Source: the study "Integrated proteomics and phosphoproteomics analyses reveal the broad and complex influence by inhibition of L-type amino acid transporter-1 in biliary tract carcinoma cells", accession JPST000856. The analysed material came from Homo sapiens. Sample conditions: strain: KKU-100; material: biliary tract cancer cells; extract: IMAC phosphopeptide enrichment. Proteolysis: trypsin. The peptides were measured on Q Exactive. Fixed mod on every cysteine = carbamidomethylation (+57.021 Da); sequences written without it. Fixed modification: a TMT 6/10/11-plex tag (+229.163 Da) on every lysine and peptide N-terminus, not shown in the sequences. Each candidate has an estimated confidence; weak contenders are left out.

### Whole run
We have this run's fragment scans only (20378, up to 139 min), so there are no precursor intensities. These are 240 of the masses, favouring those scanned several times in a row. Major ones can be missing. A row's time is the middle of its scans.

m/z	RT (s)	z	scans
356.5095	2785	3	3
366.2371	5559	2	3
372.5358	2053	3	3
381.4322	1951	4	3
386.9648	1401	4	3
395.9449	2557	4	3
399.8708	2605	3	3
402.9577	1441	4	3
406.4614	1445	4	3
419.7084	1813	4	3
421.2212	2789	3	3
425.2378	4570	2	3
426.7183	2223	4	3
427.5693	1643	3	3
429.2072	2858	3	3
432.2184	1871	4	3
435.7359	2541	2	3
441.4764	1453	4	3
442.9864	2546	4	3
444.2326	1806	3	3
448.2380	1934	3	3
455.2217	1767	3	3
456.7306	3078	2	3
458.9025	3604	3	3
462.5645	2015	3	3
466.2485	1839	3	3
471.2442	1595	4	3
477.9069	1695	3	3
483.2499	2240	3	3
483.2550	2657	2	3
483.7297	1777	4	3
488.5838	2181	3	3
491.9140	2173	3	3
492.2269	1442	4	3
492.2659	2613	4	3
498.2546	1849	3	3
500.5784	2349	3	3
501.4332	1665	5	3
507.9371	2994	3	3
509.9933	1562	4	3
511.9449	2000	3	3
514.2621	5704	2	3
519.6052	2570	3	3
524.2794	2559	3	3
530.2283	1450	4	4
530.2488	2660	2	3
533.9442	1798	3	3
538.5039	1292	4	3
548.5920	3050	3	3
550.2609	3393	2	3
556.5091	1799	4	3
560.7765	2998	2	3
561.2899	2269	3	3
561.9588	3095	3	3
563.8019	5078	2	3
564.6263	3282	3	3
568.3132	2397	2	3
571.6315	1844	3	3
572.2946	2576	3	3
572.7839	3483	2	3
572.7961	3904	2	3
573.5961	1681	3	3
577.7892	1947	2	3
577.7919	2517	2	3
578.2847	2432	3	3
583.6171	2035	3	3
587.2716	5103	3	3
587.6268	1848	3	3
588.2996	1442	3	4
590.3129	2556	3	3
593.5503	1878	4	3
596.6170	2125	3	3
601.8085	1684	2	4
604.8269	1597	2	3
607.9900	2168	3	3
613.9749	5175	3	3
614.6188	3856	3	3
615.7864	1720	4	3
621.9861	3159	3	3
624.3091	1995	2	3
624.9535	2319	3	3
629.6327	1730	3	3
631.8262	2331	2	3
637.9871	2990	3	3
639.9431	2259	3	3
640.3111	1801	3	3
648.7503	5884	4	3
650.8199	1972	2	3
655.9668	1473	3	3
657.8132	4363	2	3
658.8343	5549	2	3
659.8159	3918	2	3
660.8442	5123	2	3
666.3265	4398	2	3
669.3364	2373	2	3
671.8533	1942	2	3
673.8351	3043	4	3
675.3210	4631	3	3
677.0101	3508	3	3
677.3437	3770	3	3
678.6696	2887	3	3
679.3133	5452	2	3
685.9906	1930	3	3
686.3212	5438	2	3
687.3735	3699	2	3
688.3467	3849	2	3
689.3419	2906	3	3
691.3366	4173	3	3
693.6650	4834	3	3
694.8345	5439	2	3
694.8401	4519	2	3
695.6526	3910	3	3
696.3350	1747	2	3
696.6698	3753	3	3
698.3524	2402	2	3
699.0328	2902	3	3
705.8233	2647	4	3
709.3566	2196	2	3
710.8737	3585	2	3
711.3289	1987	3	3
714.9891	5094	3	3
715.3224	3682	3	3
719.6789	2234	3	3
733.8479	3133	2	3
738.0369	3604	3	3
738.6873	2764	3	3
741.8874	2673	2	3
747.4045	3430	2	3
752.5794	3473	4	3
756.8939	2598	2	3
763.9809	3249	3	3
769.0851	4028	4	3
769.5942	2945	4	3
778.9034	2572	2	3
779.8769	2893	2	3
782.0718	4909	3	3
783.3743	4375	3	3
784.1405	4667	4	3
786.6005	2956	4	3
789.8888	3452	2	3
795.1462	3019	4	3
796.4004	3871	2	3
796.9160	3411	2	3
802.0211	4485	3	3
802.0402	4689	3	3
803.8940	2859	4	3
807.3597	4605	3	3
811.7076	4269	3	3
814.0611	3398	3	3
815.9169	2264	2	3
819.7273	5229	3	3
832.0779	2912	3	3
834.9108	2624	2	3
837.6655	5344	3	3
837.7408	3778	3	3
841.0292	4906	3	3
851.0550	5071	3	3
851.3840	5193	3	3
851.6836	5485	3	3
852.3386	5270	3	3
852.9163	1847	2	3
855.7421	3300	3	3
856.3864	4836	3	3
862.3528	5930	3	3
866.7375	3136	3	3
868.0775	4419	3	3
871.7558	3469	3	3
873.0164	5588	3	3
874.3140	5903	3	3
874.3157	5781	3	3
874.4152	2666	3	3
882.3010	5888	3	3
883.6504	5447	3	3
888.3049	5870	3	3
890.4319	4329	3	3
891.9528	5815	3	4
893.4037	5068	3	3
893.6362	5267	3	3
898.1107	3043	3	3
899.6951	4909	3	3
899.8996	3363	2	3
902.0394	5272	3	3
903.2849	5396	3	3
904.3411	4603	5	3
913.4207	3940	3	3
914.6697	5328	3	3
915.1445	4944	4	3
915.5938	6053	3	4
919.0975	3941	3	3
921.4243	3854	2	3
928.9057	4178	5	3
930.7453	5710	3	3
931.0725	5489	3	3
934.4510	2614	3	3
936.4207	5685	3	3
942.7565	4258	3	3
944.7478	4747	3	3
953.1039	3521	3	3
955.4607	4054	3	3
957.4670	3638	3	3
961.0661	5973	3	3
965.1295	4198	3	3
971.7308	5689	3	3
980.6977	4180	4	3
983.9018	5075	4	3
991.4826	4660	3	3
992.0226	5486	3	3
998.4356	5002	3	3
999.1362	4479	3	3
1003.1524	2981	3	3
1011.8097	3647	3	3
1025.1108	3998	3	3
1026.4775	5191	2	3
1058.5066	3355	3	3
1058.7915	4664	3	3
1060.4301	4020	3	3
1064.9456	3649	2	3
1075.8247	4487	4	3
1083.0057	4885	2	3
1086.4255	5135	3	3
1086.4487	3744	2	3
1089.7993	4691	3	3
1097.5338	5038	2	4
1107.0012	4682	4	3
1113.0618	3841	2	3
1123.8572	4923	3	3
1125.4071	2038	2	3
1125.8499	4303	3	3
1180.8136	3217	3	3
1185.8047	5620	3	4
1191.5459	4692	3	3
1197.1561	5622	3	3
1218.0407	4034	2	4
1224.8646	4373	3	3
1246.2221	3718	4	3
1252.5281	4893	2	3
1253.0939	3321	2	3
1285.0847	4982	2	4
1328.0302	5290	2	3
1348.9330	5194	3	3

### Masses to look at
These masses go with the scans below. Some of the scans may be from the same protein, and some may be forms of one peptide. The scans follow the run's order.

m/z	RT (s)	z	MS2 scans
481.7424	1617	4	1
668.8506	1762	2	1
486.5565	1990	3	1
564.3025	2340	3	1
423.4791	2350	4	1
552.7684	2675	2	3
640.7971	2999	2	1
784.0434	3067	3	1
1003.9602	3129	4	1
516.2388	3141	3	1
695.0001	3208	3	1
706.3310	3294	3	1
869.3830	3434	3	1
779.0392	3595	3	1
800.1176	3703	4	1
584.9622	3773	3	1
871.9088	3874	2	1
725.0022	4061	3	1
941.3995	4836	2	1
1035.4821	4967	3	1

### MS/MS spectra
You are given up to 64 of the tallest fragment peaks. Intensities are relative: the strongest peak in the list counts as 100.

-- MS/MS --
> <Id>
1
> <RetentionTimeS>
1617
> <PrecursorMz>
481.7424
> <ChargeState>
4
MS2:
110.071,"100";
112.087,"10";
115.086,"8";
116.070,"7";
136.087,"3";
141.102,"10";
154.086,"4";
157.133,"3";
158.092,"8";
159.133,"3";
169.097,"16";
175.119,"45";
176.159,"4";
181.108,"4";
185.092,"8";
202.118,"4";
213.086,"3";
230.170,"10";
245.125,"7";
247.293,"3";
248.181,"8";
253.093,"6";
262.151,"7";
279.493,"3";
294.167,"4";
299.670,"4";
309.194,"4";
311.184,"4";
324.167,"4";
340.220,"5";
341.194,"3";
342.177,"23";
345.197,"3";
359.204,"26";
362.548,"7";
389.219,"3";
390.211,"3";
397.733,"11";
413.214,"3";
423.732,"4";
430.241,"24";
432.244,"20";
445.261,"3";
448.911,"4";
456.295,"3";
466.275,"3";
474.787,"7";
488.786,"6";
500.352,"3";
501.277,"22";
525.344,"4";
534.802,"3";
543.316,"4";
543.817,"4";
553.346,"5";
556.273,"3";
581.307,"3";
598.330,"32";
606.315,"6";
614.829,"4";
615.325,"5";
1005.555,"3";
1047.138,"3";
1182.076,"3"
Matched peaks: 110.07 -> immonium H, 175.12 -> y1, 598.33 -> y6, 359.20 -> y3, 430.24 -> y4, 342.18 -> y3-NH3, 501.28 -> y5, 432.24 -> b5-H3PO4²⁺, 169.10 -> internal-PA, 397.73 -> b4²⁺, 112.09 -> immonium R-NH3, 141.10 -> internal-PA-CO, 230.17 -> cleaved tag, 185.09 -> internal-PS, 158.09 -> y1-NH3, 262.15 -> y2, 245.13 -> y2-NH3, 488.79 -> b6-H3PO4²⁺, 253.09 -> internal-HD, 340.22 -> b3²⁺, 294.17 -> internal-RH, 614.83 -> b8-H3PO4²⁺, 525.34 -> b2-NH3, 299.67 -> y6²⁺, 389.22 -> b4-NH3²⁺, 581.31 -> y6-NH3, 341.19 -> y3-H2O, 413.21 -> y4-NH3, 213.09 -> internal-DP
Peptide call: RRHDS[Phospho]LHDPAAPSR, 99%
Protein: Ankyrin repeat and SAM domain-containing protein 1A (ANKS1A, Q92625)

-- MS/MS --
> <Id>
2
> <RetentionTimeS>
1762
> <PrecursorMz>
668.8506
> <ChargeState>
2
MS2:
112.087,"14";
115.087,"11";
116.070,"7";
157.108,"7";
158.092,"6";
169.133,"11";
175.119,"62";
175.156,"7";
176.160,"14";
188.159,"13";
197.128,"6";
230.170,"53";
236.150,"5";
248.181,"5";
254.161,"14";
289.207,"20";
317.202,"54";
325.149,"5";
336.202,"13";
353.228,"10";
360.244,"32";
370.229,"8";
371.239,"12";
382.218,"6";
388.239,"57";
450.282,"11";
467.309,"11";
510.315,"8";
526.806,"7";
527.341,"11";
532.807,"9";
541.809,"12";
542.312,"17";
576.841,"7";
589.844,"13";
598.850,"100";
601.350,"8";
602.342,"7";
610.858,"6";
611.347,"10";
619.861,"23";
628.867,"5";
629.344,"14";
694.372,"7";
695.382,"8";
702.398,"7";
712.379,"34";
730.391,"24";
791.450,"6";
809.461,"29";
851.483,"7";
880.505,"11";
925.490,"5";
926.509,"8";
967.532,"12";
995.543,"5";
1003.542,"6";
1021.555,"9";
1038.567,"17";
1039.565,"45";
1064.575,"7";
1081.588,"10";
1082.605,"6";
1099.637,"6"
Matched peaks: 175.12 -> y1, 388.24 -> b2, 317.20 -> b1, 230.17 -> cleaved tag, 712.38 -> b6-H3PO4, 360.24 -> a2, 619.86 -> prec-H3PO4²⁺, 289.21 -> a1, 542.31 -> b4, 629.34 -> b5, 112.09 -> immonium R-NH3, 527.34 -> y4, 353.23 -> internal-PVR, 532.81 -> b9-H3PO4²⁺, 601.35 -> a5, 510.32 -> y4-NH3, 370.23 -> b2-H2O, 157.11 -> y1-H2O, 851.48 -> y8-H3PO4, 158.09 -> y1-NH3
Peptide call: SAPGST[Phospho]PVRR, 98%
Protein: DNA polymerase epsilon catalytic subunit A (POLE, Q07864)

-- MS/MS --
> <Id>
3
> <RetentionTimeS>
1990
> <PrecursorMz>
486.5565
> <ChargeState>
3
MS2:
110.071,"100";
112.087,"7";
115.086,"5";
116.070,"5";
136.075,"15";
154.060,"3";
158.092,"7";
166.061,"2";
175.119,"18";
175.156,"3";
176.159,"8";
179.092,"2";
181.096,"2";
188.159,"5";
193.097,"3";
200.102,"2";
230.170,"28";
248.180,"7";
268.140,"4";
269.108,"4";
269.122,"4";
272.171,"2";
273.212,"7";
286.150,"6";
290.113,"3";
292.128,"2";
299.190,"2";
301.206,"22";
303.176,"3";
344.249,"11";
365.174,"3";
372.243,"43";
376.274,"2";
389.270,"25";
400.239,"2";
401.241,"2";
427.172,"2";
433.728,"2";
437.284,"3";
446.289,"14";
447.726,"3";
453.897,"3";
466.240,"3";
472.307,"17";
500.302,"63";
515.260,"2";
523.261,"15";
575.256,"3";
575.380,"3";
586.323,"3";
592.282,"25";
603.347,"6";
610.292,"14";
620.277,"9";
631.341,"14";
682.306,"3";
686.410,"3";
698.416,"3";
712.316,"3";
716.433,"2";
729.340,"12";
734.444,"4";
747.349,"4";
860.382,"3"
Matched peaks: 110.07 -> immonium H, 500.30 -> b3, 372.24 -> b2, 230.17 -> cleaved tag, 592.28 -> y5-H3PO4, 301.21 -> b1, 175.12 -> y1, 472.31 -> a3, 523.26 -> y4, 136.08 -> immonium Y, 631.34 -> b4, 729.34 -> y6-H3PO4, 344.25 -> a2, 273.21 -> a1, 158.09 -> y1-NH3, 112.09 -> immonium R-NH3, 603.35 -> a4, 286.15 -> y2-NH3, 269.11 -> internal-MH, 303.18 -> y2, 860.38 -> y7-H3PO4, 447.73 -> b7-H3PO4²⁺, 365.17 -> y6-H3PO4²⁺, 453.90 -> prec-H3PO4³⁺, 466.24 -> y3, 292.13 -> internal-YQ, 200.10 -> internal-AQ
Peptide call: AAQMHS[Phospho]GYQR, 99%
Protein: RNA-binding protein 14 (RBM14, Q96PK6)

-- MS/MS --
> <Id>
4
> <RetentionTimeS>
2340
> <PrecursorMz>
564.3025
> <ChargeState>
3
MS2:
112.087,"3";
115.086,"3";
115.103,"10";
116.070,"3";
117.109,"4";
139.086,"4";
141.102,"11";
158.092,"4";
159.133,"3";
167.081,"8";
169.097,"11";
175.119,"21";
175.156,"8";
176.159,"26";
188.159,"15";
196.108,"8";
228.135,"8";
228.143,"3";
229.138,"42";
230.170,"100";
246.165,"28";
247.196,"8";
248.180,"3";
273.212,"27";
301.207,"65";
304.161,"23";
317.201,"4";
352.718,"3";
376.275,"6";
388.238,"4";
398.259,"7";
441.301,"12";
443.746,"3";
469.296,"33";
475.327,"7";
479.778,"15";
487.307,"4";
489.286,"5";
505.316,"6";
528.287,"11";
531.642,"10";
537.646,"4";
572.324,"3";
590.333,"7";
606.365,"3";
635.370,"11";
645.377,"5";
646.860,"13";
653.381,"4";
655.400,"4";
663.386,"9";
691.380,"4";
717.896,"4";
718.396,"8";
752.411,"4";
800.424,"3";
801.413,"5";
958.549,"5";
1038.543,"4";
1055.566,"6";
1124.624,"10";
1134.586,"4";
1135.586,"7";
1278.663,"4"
Matched peaks: 230.17 -> cleaved tag, 301.21 -> b1, 469.30 -> b3, 273.21 -> a1, 304.16 -> y2, 175.12 -> y1, 479.78 -> y6²⁺, 646.86 -> y10-H3PO4²⁺, 441.30 -> a3, 635.37 -> b5-H3PO4, 531.64 -> prec-H3PO4³⁺, 1124.62 -> y8-H3PO4, 398.26 -> b2, 958.55 -> y6, 645.38 -> b9-H3PO4²⁺, 158.09 -> y1-NH3, 655.40 -> internal-PAKE, 112.09 -> immonium R-NH3
Peptide call: APAPS[Phospho]PAKEER, 99%
Protein: Paralemmin-1 (PALM, O75781)

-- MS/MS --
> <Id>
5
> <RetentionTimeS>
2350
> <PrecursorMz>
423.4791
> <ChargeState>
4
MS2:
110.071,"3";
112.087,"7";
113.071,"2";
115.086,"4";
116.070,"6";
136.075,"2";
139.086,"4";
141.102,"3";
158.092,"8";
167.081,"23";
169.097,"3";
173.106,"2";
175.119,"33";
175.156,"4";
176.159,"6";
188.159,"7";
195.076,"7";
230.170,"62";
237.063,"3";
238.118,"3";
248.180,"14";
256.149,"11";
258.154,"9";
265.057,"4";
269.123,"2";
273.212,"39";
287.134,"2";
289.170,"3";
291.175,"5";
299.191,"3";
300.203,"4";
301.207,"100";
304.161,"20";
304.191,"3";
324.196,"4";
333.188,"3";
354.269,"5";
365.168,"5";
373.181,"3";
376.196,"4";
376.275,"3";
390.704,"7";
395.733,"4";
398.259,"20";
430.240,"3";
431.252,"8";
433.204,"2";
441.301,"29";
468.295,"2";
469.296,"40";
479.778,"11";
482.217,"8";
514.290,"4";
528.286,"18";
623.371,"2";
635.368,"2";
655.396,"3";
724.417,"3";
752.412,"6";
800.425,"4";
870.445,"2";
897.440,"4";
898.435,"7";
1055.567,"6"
Same neutral mass as scan 4, at another charge and at about the same time. Shared peaks include that scan's b1, b2, b3, y1, y2 and y6²⁺.
Matched peaks: 301.21 -> b1, 230.17 -> cleaved tag, 469.30 -> b3, 273.21 -> a1, 175.12 -> y1, 441.30 -> a3, 304.16 -> y2, 398.26 -> b2, 479.78 -> y6²⁺, 431.25 -> y5²⁺, 158.09 -> y1-NH3, 112.09 -> immonium R-NH3, 514.29 -> y7-H3PO4²⁺, 395.73 -> y4²⁺, 265.06 -> internal-PS[Phospho], 141.10 -> internal-PA-CO, 237.06 -> internal-PS[Phospho]-CO, 169.10 -> internal-PA, 655.40 -> internal-PAKE, 433.20 -> y3, 287.13 -> y2-NH3, 635.37 -> b5-H3PO4
Peptide call: APAPS[Phospho]PAKEER, 99%
Protein: Paralemmin-1 (PALM, O75781)

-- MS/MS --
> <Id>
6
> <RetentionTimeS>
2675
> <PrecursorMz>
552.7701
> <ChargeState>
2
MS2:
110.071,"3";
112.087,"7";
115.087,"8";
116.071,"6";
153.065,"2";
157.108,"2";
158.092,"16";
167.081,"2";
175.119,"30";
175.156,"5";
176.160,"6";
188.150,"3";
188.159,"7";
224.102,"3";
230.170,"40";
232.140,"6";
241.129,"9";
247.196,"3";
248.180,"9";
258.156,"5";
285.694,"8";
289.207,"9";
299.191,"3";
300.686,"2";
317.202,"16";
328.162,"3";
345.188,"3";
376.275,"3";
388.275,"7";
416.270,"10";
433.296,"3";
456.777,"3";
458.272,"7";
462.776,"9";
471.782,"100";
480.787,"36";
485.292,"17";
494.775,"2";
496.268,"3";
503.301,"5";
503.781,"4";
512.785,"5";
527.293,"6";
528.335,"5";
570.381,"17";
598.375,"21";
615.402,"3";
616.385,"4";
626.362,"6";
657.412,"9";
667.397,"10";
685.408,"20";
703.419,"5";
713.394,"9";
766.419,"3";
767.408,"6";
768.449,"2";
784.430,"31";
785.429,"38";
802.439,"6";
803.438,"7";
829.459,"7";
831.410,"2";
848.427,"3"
Matched peaks: 230.17 -> cleaved tag, 175.12 -> y1, 598.38 -> b4-H2O, 685.41 -> b5-H3PO4, 485.29 -> b3-H2O, 158.09 -> y1-NH3, 317.20 -> b1, 416.27 -> b2, 289.21 -> a1, 112.09 -> immonium R-NH3, 388.28 -> a2, 503.30 -> b3, 258.16 -> y2-CH4SO, 503.78 -> prec-H3PO4²⁺, 616.39 -> b4, 157.11 -> y1-H2O
Peptide call: SVSLS[Phospho]M[Oxidation]R, 90%; alternatively SVS[Phospho]LSM[Oxidation]R, 5%
Same sequence; the site is what is uncertain.
Protein: BCL2/adenovirus E1B 19 kDa protein-interacting protein 3-like (BNIP3L, O60238)

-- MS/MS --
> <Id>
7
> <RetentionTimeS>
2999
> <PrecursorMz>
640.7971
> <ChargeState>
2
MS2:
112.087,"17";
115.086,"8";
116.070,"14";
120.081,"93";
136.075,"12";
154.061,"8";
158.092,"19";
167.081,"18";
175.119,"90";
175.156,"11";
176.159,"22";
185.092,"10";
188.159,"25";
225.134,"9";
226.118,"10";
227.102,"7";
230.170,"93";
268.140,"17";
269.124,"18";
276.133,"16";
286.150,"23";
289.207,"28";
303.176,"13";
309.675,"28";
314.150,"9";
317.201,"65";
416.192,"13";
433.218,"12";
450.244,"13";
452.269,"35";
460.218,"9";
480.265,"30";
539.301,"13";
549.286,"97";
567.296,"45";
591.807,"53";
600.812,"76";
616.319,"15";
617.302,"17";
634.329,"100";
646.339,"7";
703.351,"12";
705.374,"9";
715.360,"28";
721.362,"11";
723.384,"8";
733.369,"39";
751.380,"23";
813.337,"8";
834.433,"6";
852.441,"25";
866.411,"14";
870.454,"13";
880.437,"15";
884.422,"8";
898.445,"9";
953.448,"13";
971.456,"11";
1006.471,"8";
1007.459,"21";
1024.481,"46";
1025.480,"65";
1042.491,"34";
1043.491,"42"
Matched peaks: 634.33 -> y5, 549.29 -> b3-H3PO4, 230.17 -> cleaved tag, 120.08 -> immonium F, 175.12 -> y1, 317.20 -> b1, 591.81 -> prec-H3PO4²⁺, 733.37 -> b5-H3PO4, 452.27 -> a2, 480.27 -> b2, 289.21 -> a1, 286.15 -> y2-NH3, 158.09 -> y1-NH3, 167.08 -> internal-PS-H2O, 617.30 -> y5-NH3, 112.09 -> immonium R-NH3, 276.13 -> internal-FQ, 616.32 -> y5-H2O, 880.44 -> b6-H3PO4, 866.41 -> y7-H3PO4, 450.24 -> y3, 303.18 -> y2, 433.22 -> y3-NH3, 136.08 -> immonium Y, 703.35 -> y6-H3PO4, 185.09 -> internal-PS, 460.22 -> internal-PSFQ, 813.34 -> b5-H2O, 646.34 -> b4-H3PO4
Peptide call: SYS[Phospho]PSFQR, 95%
Protein: Rho GTPase-activating protein 23 (ARHGAP23, Q9P227)

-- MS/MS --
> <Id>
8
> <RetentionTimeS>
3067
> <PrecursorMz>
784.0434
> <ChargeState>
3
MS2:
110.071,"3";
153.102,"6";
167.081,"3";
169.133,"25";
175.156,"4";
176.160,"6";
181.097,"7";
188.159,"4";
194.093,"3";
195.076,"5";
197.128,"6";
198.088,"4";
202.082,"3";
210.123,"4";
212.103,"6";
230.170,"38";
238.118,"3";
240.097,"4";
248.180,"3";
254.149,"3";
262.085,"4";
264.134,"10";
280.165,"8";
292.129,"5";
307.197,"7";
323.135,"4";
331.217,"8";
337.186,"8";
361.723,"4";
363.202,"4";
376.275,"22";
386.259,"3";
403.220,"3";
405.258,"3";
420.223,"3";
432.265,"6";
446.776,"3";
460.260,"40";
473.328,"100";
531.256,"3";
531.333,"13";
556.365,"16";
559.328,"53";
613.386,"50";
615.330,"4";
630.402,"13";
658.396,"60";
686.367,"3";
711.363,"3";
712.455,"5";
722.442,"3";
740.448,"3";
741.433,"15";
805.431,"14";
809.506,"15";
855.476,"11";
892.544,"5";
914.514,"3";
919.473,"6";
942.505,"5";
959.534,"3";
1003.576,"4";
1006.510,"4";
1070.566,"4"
Matched peaks: 473.33 -> y2, 658.40 -> b4, 559.33 -> b3, 613.39 -> y4-H3PO4, 460.26 -> b2, 230.17 -> cleaved tag, 169.13 -> internal-PV-CO, 376.28 -> y1, 556.37 -> y3-H3PO4, 741.43 -> b5-CH4SO, 809.51 -> y6-H3PO4, 805.43 -> b5, 630.40 -> a4, 531.33 -> a3, 855.48 -> b6-CH4SO, 331.22 -> b1, 307.20 -> y4-H3PO4²⁺, 432.27 -> a2, 197.13 -> internal-PV, 919.47 -> b6, 942.51 -> b7-CH4SO, 712.46 -> y5-H3PO4, 1070.57 -> b8-CH4SO, 1006.51 -> b7, 262.09 -> internal-M[Oxidation]N, 202.08 -> internal-NS, 254.15 -> internal-PVG, 711.36 -> y4, 405.26 -> y6-H3PO4²⁺
Peptide call: TEVVM[Oxidation]NSQQT[Phospho]PVGT[Phospho]PK, 95%
Protein: Paralemmin-1 (PALM, O75781)

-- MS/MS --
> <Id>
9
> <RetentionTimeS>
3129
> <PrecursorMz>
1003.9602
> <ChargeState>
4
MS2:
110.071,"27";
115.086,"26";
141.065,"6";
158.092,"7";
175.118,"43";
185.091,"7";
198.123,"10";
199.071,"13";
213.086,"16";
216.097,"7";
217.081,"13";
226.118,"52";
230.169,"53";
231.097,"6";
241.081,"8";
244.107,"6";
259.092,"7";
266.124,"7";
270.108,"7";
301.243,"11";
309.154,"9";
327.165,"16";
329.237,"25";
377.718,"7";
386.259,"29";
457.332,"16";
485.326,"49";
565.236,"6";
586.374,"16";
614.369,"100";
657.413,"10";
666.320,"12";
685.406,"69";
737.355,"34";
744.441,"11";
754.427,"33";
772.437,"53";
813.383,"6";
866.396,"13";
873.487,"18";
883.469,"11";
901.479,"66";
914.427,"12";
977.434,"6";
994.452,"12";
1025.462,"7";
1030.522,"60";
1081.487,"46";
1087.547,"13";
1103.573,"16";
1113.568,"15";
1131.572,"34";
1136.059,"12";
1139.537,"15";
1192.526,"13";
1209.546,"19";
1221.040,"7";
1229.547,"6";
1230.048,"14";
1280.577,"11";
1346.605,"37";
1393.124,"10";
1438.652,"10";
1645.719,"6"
Matched peaks: 614.37 -> b4, 685.41 -> b5, 901.48 -> b7, 1030.52 -> b8, 772.44 -> b6, 230.17 -> cleaved tag, 226.12 -> y3²⁺, 485.33 -> b3, 1081.49 -> y9, 175.12 -> y1, 1346.61 -> y11, 1131.57 -> b9, 737.36 -> y6, 754.43 -> b6-H2O, 386.26 -> b2, 110.07 -> immonium H, 329.24 -> b1, 1209.55 -> y10, 873.49 -> a7, 327.17 -> internal-TPQ, 457.33 -> a3, 586.37 -> a4, 1103.57 -> a9, 213.09 -> internal-ET-H2O, 1113.57 -> b9-H2O, 1230.05 -> y23-H3PO4²⁺ isotope, 199.07 -> internal-SE-H2O, 1192.53 -> y10-NH3, 217.08 -> internal-SE, 866.40 -> y7, 666.32 -> y5, 994.45 -> y8, 883.47 -> b7-H2O, 301.24 -> a1, 744.44 -> a6, 657.41 -> a5, 309.15 -> internal-TPQ-H2O, 241.08 -> internal-EE-H2O, 266.12 -> internal-HQ, 216.10 -> internal-QS, 185.09 -> internal-PS, 259.09 -> internal-EE, 158.09 -> y1-NH3, 977.43 -> y8-NH3, 1645.72 -> y14, 565.24 -> internal-PSDHQ, 231.10 -> internal-ET, 1229.55 -> y23-H3PO4²⁺
Peptide call: VGVEASEETPQTSSSSARPGT[Phospho]PSDHQSQEASQFER, 25%; alternatively VGVEASEETPQTSS[Phospho]SSARPGTPSDHQSQEASQFER, 20%; alternatively VGVEASEETPQTS[Phospho]SSSARPGTPSDHQSQEASQFER, 15%; alternatively VGVEASEETPQTSSS[Phospho]SARPGTPSDHQSQEASQFER, 15%
Same sequence; the site is what is uncertain.
Protein: GRB10-interacting GYF protein 2 (GIGYF2, Q6Y7W6), if the peptide is right

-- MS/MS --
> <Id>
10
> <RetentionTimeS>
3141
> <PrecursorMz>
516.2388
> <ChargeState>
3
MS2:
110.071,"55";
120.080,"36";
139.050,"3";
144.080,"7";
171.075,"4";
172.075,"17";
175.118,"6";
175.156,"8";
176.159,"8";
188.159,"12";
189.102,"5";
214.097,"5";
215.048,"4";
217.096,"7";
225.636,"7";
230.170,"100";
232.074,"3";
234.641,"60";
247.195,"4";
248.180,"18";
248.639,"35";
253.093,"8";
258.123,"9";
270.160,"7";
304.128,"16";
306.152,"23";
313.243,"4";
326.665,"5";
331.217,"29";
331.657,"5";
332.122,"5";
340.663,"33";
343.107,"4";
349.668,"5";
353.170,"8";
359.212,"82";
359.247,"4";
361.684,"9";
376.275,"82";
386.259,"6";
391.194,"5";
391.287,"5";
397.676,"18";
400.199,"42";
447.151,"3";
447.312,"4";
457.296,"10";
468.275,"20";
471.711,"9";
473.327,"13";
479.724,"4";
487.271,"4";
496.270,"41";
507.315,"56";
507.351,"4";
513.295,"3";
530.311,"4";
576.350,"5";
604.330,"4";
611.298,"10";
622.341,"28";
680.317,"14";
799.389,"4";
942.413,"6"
Matched peaks: 230.17 -> cleaved tag, 359.21 -> b1, 376.28 -> y1, 507.32 -> y2, 110.07 -> immonium H, 496.27 -> b2, 120.08 -> immonium F, 248.64 -> b2²⁺, 340.66 -> b4-H3PO4²⁺, 331.22 -> a1, 622.34 -> y3, 306.15 -> b3²⁺, 468.28 -> a2, 680.32 -> b4-H3PO4, 611.30 -> b3, 471.71 -> b6-H3PO4²⁺, 253.09 -> internal-HD, 942.41 -> b6-H3PO4, 604.33 -> y3-H2O, 359.25 -> y1-NH3
Peptide call: EHDS[Phospho]FDMK, 99%
Protein: tRNA (32-2'-O)-methyltransferase regulator THADA (THADA, Q6YHU6)

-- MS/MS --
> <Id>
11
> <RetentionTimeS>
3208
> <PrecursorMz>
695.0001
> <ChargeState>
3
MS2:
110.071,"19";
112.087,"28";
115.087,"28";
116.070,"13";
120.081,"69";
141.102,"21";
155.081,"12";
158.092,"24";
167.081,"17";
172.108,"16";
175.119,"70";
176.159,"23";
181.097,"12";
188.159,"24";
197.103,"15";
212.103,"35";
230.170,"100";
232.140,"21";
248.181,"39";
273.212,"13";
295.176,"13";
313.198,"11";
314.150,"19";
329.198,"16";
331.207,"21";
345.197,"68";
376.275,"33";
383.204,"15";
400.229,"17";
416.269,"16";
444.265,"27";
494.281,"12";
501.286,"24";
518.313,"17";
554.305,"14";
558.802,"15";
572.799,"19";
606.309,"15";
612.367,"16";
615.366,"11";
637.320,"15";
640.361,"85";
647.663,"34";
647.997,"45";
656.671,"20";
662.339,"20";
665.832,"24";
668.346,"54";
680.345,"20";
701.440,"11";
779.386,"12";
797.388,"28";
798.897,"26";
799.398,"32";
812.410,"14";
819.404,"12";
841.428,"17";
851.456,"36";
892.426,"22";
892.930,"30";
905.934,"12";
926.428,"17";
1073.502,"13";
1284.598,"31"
Matched peaks: 230.17 -> cleaved tag, 640.36 -> b4-NH3, 175.12 -> y1, 120.08 -> immonium F, 345.20 -> b1, 851.46 -> b6-NH3, 212.10 -> internal-GGP, 112.09 -> immonium R-NH3, 444.27 -> b2, 501.29 -> b3, 158.09 -> y1-NH3, 665.83 -> b10²⁺, 331.21 -> y3, 232.14 -> y2, 662.34 -> prec-H3PO4³⁺, 572.80 -> b8²⁺, 400.23 -> y4-H3PO4, 926.43 -> b15²⁺, 329.20 -> b4²⁺, 416.27 -> a2, 637.32 -> b9²⁺, 313.20 -> y3-H2O
Peptide call: DVGRPNFEEGGPTS[Phospho]VGR, 95%
Protein: GRB10-interacting GYF protein 2 (GIGYF2, Q6Y7W6)

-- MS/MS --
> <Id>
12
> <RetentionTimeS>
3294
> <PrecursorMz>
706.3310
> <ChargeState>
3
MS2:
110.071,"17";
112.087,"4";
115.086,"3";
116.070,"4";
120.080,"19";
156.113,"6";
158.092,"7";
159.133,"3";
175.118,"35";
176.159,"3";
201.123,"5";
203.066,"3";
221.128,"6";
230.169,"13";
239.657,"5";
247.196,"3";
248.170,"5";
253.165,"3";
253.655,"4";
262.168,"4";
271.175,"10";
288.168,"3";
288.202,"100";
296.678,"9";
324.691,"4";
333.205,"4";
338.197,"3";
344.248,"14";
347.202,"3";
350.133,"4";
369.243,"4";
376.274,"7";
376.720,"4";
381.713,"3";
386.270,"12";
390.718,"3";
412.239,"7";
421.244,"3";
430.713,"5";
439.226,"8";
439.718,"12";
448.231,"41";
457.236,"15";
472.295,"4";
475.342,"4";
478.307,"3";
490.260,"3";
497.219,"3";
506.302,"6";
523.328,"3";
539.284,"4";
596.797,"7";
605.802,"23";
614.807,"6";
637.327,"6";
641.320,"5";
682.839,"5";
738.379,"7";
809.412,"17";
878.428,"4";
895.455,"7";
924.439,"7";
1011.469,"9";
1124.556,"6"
Matched peaks: 288.20 -> y2, 448.23 -> b6-H3PO4²⁺, 175.12 -> y1, 605.80 -> b9-H3PO4²⁺, 120.08 -> immonium F, 110.07 -> immonium H, 809.41 -> y7, 230.17 -> cleaved tag, 386.27 -> b1, 271.18 -> y2-NH3, 296.68 -> b3-H3PO4²⁺, 1011.47 -> y9, 158.09 -> y1-NH3, 738.38 -> y6, 924.44 -> y8, 895.46 -> b6-H3PO4, 637.33 -> y5, 506.30 -> b2-NH3, 1124.56 -> y10, 641.32 -> b10-H3PO4²⁺, 201.12 -> internal-LS, 262.17 -> b2²⁺, 112.09 -> immonium R-NH3, 350.13 -> internal-FSD, 253.66 -> b2-NH3²⁺, 490.26 -> y4, 497.22 -> b6²⁺, 347.20 -> b4-H3PO4²⁺, 253.17 -> b2-H2O²⁺, 390.72 -> b5-H3PO4²⁺, 523.33 -> b2, 203.07 -> internal-SD
Peptide call: RHS[Phospho]TSDLSDATFSDIR, 90%; alternatively RHST[Phospho]SDLSDATFSDIR, 5%
Same sequence; the site is what is uncertain.
Protein: Rho GTPase-activating protein 23 (ARHGAP23, Q9P227)

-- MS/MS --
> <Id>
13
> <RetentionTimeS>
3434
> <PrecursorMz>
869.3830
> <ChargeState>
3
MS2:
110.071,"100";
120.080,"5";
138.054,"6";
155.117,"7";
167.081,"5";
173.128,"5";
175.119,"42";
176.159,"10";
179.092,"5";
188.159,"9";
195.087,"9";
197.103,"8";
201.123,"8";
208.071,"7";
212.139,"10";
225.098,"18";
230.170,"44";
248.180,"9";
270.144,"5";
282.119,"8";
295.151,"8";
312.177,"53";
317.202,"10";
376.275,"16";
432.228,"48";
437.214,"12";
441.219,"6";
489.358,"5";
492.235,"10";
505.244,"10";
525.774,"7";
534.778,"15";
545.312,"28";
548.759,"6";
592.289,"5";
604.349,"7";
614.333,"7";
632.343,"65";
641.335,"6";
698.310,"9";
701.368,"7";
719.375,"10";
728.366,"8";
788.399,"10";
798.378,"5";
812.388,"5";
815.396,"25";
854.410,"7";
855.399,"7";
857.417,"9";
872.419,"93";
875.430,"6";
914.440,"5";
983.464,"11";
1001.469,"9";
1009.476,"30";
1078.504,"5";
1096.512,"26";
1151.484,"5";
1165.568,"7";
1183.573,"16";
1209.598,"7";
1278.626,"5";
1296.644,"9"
Matched peaks: 110.07 -> immonium H, 872.42 -> y8, 632.34 -> b4, 312.18 -> y2, 432.23 -> b2, 230.17 -> cleaved tag, 175.12 -> y1, 1009.48 -> y9, 545.31 -> b3, 1096.51 -> y10, 815.40 -> y7, 225.10 -> internal-SH, 788.40 -> b6-H3PO4, 505.24 -> y9²⁺, 719.38 -> b5, 317.20 -> b1, 195.09 -> internal-HG, 728.37 -> y6, 201.12 -> internal-LS, 295.15 -> y2-NH3, 197.10 -> internal-SH-CO, 282.12 -> internal-SHG, 855.40 -> y8-NH3, 854.41 -> y8-H2O, 1209.60 -> y11, 604.35 -> a4, 614.33 -> b4-H2O, 701.37 -> b5-H2O, 548.76 -> y10²⁺, 641.34 -> y5, 875.43 -> b7-H3PO4, 441.22 -> y3, 173.13 -> internal-LS-CO, 1078.50 -> y10-H2O, 798.38 -> y7-NH3, 1278.63 -> y12-H2O
Peptide call: SDLSSS[Phospho]SGS[Phospho]LSLSHGSSSLEHR, 20%; alternatively SDLSSS[Phospho]SGSLS[Phospho]LSHGSSSLEHR, 20%; alternatively SDLSSSS[Phospho]GSLS[Phospho]LSHGSSSLEHR, 20%; alternatively SDLSSSS[Phospho]GS[Phospho]LSLSHGSSSLEHR, 15%
Same sequence; the site is what is uncertain.
Protein: Rho guanine nucleotide exchange factor 10 (ARHGEF10, O15013), if the peptide is right

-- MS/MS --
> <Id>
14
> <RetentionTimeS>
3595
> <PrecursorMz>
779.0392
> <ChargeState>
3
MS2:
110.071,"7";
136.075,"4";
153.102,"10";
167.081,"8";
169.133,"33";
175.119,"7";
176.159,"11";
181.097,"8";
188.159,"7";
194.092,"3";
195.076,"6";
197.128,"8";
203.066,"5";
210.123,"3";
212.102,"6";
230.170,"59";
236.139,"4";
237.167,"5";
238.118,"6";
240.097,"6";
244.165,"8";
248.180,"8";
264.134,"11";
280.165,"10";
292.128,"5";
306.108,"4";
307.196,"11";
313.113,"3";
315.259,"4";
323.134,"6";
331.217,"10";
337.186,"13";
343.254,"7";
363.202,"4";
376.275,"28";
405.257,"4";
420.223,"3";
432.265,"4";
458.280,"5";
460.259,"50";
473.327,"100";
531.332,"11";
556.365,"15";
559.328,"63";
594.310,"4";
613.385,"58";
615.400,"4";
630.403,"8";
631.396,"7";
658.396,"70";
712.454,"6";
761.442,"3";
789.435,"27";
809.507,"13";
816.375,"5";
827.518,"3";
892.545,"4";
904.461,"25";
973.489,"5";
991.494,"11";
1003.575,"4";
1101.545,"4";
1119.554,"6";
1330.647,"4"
Against scan 8, the neutral mass is about 15.01 Da lighter. Shared peaks include that scan's b1, b2, b3, b4, y1 and y2. Moved by the same mass: scan 8's b6 to 904.46, b7 to 991.49.
Matched peaks: 473.33 -> y2, 658.40 -> b4, 559.33 -> b3, 230.17 -> cleaved tag, 613.39 -> y4-H3PO4, 460.26 -> b2, 169.13 -> internal-PV-CO, 376.28 -> y1, 789.44 -> b5, 904.46 -> b6, 556.37 -> y3-H3PO4, 809.51 -> y6-H3PO4, 991.49 -> b7, 307.20 -> y4-H3PO4²⁺, 531.33 -> a3, 331.22 -> b1, 197.13 -> internal-PV, 630.40 -> a4, 1119.55 -> b8, 712.45 -> y5-H3PO4, 973.49 -> b7-H2O, 203.07 -> internal-N[Deamidated]S, 237.17 -> y2²⁺, 432.27 -> a2, 405.26 -> y6-H3PO4²⁺, 1330.65 -> b10-H3PO4, 1101.55 -> b8-H2O, 761.44 -> a5
Peptide call: TEVVMN[Deamidated]SQQT[Phospho]PVGT[Phospho]PK, 90%
Protein: Paralemmin-1 (PALM, O75781)

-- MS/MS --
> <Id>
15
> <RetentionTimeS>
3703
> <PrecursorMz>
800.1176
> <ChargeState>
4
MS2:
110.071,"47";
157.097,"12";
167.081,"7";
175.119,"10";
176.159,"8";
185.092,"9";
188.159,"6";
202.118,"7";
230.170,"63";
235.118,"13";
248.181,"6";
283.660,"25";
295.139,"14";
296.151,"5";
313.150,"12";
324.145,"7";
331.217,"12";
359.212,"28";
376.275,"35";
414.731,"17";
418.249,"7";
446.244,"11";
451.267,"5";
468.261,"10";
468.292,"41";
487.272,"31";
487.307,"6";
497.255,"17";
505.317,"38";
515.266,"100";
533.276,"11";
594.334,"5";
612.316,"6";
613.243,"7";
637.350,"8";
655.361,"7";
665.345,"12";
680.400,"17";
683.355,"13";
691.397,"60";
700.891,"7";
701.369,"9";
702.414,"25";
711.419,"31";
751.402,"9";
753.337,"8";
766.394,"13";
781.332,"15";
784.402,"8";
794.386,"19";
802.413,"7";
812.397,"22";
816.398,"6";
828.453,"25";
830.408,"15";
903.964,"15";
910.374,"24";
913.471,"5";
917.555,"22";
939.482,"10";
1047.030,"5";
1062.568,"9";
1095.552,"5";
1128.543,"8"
Matched peaks: 515.27 -> b3-H3PO4, 230.17 -> cleaved tag, 691.40 -> y3, 110.07 -> immonium H, 505.32 -> y2, 376.28 -> y1, 359.21 -> b1, 828.45 -> y4, 910.37 -> b6, 812.40 -> b6-H3PO4, 414.73 -> y4²⁺, 781.33 -> b5, 903.96 -> y13-H3PO4²⁺, 295.14 -> internal-PSQ-H2O, 683.36 -> b5-H3PO4, 235.12 -> internal-PH, 313.15 -> internal-PSQ, 157.10 -> internal-PS-CO, 331.22 -> a1, 446.24 -> b2, 939.48 -> y14-H3PO4²⁺, 1062.57 -> y6, 185.09 -> internal-PS, 753.34 -> a5, 324.15 -> internal-HW, 167.08 -> internal-PS-H2O, 418.25 -> a2, 613.24 -> b3, 700.89 -> y9-H3PO4²⁺, 612.32 -> b4-H3PO4, 487.31 -> y2-H2O, 296.15 -> internal-HW-CO, 1095.55 -> y17-H3PO4²⁺, 1047.03 -> y16-H3PO4²⁺
Peptide call: ESS[Phospho]PAEPSQAGAYDRLS[Phospho]PHHWEK, 98%
Protein: Zinc finger protein 174 (ZNF174, Q15697)

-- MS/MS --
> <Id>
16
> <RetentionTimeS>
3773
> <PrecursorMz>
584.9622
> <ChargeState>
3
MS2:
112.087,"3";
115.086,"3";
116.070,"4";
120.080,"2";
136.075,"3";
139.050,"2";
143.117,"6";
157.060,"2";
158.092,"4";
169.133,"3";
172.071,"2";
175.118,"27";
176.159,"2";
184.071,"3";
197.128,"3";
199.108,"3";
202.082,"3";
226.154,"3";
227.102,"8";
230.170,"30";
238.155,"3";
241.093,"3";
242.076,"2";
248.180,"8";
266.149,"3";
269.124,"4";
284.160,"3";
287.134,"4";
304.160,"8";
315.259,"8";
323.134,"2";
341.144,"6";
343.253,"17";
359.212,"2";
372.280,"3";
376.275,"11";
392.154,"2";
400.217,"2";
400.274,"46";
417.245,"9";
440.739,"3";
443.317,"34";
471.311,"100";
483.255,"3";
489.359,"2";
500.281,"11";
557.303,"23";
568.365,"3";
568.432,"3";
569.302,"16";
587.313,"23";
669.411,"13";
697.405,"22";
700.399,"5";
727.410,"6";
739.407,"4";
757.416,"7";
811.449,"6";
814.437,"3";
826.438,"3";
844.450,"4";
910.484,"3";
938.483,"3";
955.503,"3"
Matched peaks: 471.31 -> b3, 400.27 -> b2, 443.32 -> a3, 230.17 -> cleaved tag, 175.12 -> y1, 587.31 -> y5-H3PO4, 697.41 -> b5, 343.25 -> b1, 669.41 -> a5, 500.28 -> y4-H3PO4, 417.25 -> y3, 227.10 -> internal-PE, 315.26 -> a1, 304.16 -> y2, 757.42 -> y7-H3PO4, 811.45 -> b6, 341.14 -> internal-PEN, 700.40 -> y6-H3PO4, 158.09 -> y1-NH3, 844.45 -> y8-H3PO4, 287.13 -> y2-NH3, 199.11 -> internal-PE-CO, 184.07 -> internal-NS-H2O, 372.28 -> a2, 202.08 -> internal-NS, 938.48 -> b8-NH3, 955.50 -> b8, 568.37 -> b4, 112.09 -> immonium R-NH3, 323.13 -> internal-PEN-H2O, 400.22 -> y3-NH3
Peptide call: LGAPENSGIST[Phospho]LER, 80%; alternatively LGAPENSGIS[Phospho]TLER, 15%
Same sequence; the site is what is uncertain.
Protein: FERM, ARHGEF and pleckstrin domain-containing protein 1 (FARP1, Q9Y4F1)

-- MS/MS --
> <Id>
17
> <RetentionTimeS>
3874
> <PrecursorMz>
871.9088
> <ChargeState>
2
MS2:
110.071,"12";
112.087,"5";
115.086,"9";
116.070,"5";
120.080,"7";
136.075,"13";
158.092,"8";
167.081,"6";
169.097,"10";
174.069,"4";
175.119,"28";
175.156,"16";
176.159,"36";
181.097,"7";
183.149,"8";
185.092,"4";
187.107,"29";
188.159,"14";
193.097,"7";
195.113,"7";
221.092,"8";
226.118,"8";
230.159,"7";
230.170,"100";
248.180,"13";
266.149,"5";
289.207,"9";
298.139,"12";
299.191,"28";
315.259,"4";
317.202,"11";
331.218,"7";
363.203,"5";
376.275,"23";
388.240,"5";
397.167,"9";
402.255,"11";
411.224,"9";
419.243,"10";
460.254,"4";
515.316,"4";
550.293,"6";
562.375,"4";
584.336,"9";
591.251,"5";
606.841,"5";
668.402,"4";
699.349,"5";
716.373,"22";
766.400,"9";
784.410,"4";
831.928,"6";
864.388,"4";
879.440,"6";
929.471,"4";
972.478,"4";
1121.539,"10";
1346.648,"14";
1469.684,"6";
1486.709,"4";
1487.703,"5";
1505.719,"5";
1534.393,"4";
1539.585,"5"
Matched peaks: 230.17 -> cleaved tag, 175.12 -> y1, 716.37 -> y6, 1346.65 -> y11, 136.08 -> immonium Y, 298.14 -> internal-PAE, 419.24 -> y3, 1121.54 -> y9, 397.17 -> b1, 411.22 -> internal-PAEL, 766.40 -> b5-H3PO4, 158.09 -> y1-NH3, 879.44 -> y7, 699.35 -> y6-NH3, 112.09 -> immonium R-NH3, 929.47 -> b6-H3PO4, 864.39 -> b5
Peptide call: S[Phospho]PQNQYPAELMR, 99%
Protein: DNA replication licensing factor MCM7 (MCM7, P33993)

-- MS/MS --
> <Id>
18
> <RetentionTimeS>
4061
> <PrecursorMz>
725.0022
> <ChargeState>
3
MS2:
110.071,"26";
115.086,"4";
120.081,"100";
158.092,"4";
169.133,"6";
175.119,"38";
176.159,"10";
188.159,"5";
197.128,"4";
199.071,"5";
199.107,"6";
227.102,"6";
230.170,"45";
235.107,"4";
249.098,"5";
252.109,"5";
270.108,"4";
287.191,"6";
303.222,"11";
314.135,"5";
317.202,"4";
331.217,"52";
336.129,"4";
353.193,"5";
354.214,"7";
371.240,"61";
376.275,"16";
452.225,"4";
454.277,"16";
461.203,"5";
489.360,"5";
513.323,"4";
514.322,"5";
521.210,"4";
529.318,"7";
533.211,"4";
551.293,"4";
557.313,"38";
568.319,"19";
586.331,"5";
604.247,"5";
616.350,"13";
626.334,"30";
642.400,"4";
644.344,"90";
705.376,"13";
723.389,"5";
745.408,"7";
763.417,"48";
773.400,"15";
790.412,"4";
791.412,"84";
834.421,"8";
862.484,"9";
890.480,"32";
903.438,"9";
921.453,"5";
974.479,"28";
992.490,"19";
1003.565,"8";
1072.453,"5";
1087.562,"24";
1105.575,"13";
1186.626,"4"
Matched peaks: 120.08 -> immonium F, 644.34 -> b4, 791.41 -> b5, 371.24 -> y3, 331.22 -> b1, 763.42 -> a5, 230.17 -> cleaved tag, 557.31 -> b3, 175.12 -> y1, 890.48 -> b6, 626.33 -> b4-H2O, 110.07 -> immonium H, 568.32 -> y5-H3PO4, 454.28 -> y4-H3PO4, 773.40 -> b5-H2O, 616.35 -> a4, 705.38 -> y6-H3PO4, 303.22 -> a1, 862.48 -> a6, 834.42 -> y7-H3PO4, 1003.57 -> b7, 529.32 -> a3, 354.21 -> y3-NH3, 199.11 -> internal-PE-CO, 227.10 -> internal-PE, 169.13 -> internal-PV-CO, 252.11 -> internal-HN, 314.14 -> internal-PES, 353.19 -> y6-H3PO4²⁺, 461.20 -> internal-PESF, 1072.45 -> y9-H3PO4, 197.13 -> internal-PV, 158.09 -> y1-NH3, 235.11 -> internal-SF
Peptide call: TPESFVLAS[Phospho]EHNT[Phospho]PVR, 99%
Protein: Tyrosine-protein phosphatase non-receptor type 12 (PTPN12, Q05209)

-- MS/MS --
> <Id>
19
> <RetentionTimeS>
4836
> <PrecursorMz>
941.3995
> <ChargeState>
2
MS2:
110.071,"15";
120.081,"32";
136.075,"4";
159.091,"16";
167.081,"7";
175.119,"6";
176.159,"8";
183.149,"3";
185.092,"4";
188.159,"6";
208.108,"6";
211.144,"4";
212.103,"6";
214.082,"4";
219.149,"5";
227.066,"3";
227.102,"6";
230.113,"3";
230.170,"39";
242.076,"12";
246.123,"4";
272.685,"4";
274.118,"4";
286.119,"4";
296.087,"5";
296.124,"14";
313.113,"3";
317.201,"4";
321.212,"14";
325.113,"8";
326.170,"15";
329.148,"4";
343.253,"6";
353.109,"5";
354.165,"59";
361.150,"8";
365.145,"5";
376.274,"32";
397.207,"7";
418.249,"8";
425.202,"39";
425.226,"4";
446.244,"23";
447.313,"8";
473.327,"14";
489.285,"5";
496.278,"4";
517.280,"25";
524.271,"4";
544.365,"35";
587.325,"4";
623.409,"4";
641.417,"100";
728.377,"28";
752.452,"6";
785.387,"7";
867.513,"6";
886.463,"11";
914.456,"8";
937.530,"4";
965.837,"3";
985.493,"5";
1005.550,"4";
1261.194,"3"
Matched peaks: 230.17 -> cleaved tag, 120.08 -> immonium F, 728.38 -> b5, 517.28 -> b3, 446.24 -> b2, 159.09 -> immonium W, 886.46 -> a6, 418.25 -> a2, 914.46 -> b6, 985.49 -> b7, 489.29 -> a3, 136.08 -> immonium Y, 317.20 -> b1
Peptide call: SEAPNWATQDSGFY[Phospho], 45%; alternatively SEAPNWATQDS[Phospho]GFY, 25%; alternatively SEAPNWAT[Phospho]QDSGFY, 20%
Same sequence; the site is what is uncertain.
Protein: Eukaryotic translation initiation factor 3 subunit E (EIF3E, P60228)

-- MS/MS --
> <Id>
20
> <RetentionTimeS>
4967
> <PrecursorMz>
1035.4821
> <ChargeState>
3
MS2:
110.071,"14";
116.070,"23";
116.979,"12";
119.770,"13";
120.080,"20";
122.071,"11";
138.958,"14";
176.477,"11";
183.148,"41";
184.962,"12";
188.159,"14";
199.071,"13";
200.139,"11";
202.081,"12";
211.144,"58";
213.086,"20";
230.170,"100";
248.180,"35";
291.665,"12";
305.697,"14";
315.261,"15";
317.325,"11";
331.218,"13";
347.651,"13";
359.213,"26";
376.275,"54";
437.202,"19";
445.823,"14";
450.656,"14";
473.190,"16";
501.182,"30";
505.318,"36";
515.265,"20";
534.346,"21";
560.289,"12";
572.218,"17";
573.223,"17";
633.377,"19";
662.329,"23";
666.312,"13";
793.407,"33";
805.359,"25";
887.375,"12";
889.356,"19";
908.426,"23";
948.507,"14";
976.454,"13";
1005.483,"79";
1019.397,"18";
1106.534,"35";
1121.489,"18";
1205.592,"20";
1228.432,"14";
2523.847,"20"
Matched peaks: 230.17 -> cleaved tag, 1005.48 -> y6, 376.28 -> y1, 505.32 -> y2, 1106.53 -> y7, 793.41 -> y4, 359.21 -> b1, 662.33 -> b4-H3PO4, 908.43 -> y5, 1205.59 -> y8, 515.27 -> b3-H3PO4, 120.08 -> immonium F, 889.36 -> b5, 633.38 -> y3, 1121.49 -> b8-H3PO4, 331.22 -> a1
Peptide call: ESS[Phospho]FEESNIEDPLIVTPDCQEK, 65%; alternatively ES[Phospho]SFEESNIEDPLIVTPDCQEK, 30%
Same sequence; the site is what is uncertain.
Protein: Serine/threonine-protein kinase greatwall (MASTL, Q96GX5)

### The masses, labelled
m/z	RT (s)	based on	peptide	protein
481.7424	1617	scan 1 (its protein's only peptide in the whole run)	RRHDS[Phospho]LHDPAAPSR	ANKS1A (rests on one peptide)
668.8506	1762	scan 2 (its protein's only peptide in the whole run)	SAPGST[Phospho]PVRR	POLE (rests on one peptide)
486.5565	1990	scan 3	AAQMHS[Phospho]GYQR	RBM14
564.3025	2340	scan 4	APAPS[Phospho]PAKEER	PALM
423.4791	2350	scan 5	APAPS[Phospho]PAKEER	PALM
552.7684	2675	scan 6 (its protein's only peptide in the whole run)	SVSLS[Phospho]M[Oxidation]R (site uncertain)	BNIP3L (rests on one peptide)
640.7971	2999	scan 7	SYS[Phospho]PSFQR	ARHGAP23
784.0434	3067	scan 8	TEVVM[Oxidation]NSQQT[Phospho]PVGT[Phospho]PK	PALM
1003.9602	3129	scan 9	VGVEASEETPQTSSSSARPGT[Phospho]PSDHQSQEASQFER (only a guess)	GIGYF2, if the peptide is right
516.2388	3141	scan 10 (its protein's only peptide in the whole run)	EHDS[Phospho]FDMK	THADA (rests on one peptide)
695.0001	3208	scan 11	DVGRPNFEEGGPTS[Phospho]VGR	GIGYF2
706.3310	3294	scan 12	RHS[Phospho]TSDLSDATFSDIR (site uncertain)	ARHGAP23
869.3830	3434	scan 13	SDLSSS[Phospho]SGS[Phospho]LSLSHGSSSLEHR (only a guess)	ARHGEF10, if the peptide is right
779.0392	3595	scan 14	TEVVMN[Deamidated]SQQT[Phospho]PVGT[Phospho]PK	PALM
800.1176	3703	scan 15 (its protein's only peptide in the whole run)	ESS[Phospho]PAEPSQAGAYDRLS[Phospho]PHHWEK	ZNF174 (rests on one peptide)
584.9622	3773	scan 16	LGAPENSGIST[Phospho]LER (site uncertain)	FARP1
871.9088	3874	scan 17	S[Phospho]PQNQYPAELMR	MCM7
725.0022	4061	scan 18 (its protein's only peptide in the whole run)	TPESFVLAS[Phospho]EHNT[Phospho]PVR	PTPN12 (rests on one peptide)
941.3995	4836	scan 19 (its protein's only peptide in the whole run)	SEAPNWATQDSGFY[Phospho] (site uncertain)	EIF3E (rests on one peptide)
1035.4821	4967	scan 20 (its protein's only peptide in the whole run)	ESS[Phospho]FEESNIEDPLIVTPDCQEK (site uncertain)	MASTL (rests on one peptide)

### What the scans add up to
- Scans 4, 5, 8 and 14: 2 peptides of Paralemmin-1 (PALM, O75781). These scans cover residues 120-130 and 132-147 of its 387 residues.
- Scans 7 and 12: 2 peptides of Rho GTPase-activating protein 23 (ARHGAP23, Q9P227). These scans cover residues 421-428 and 675-690 of its 1491 residues.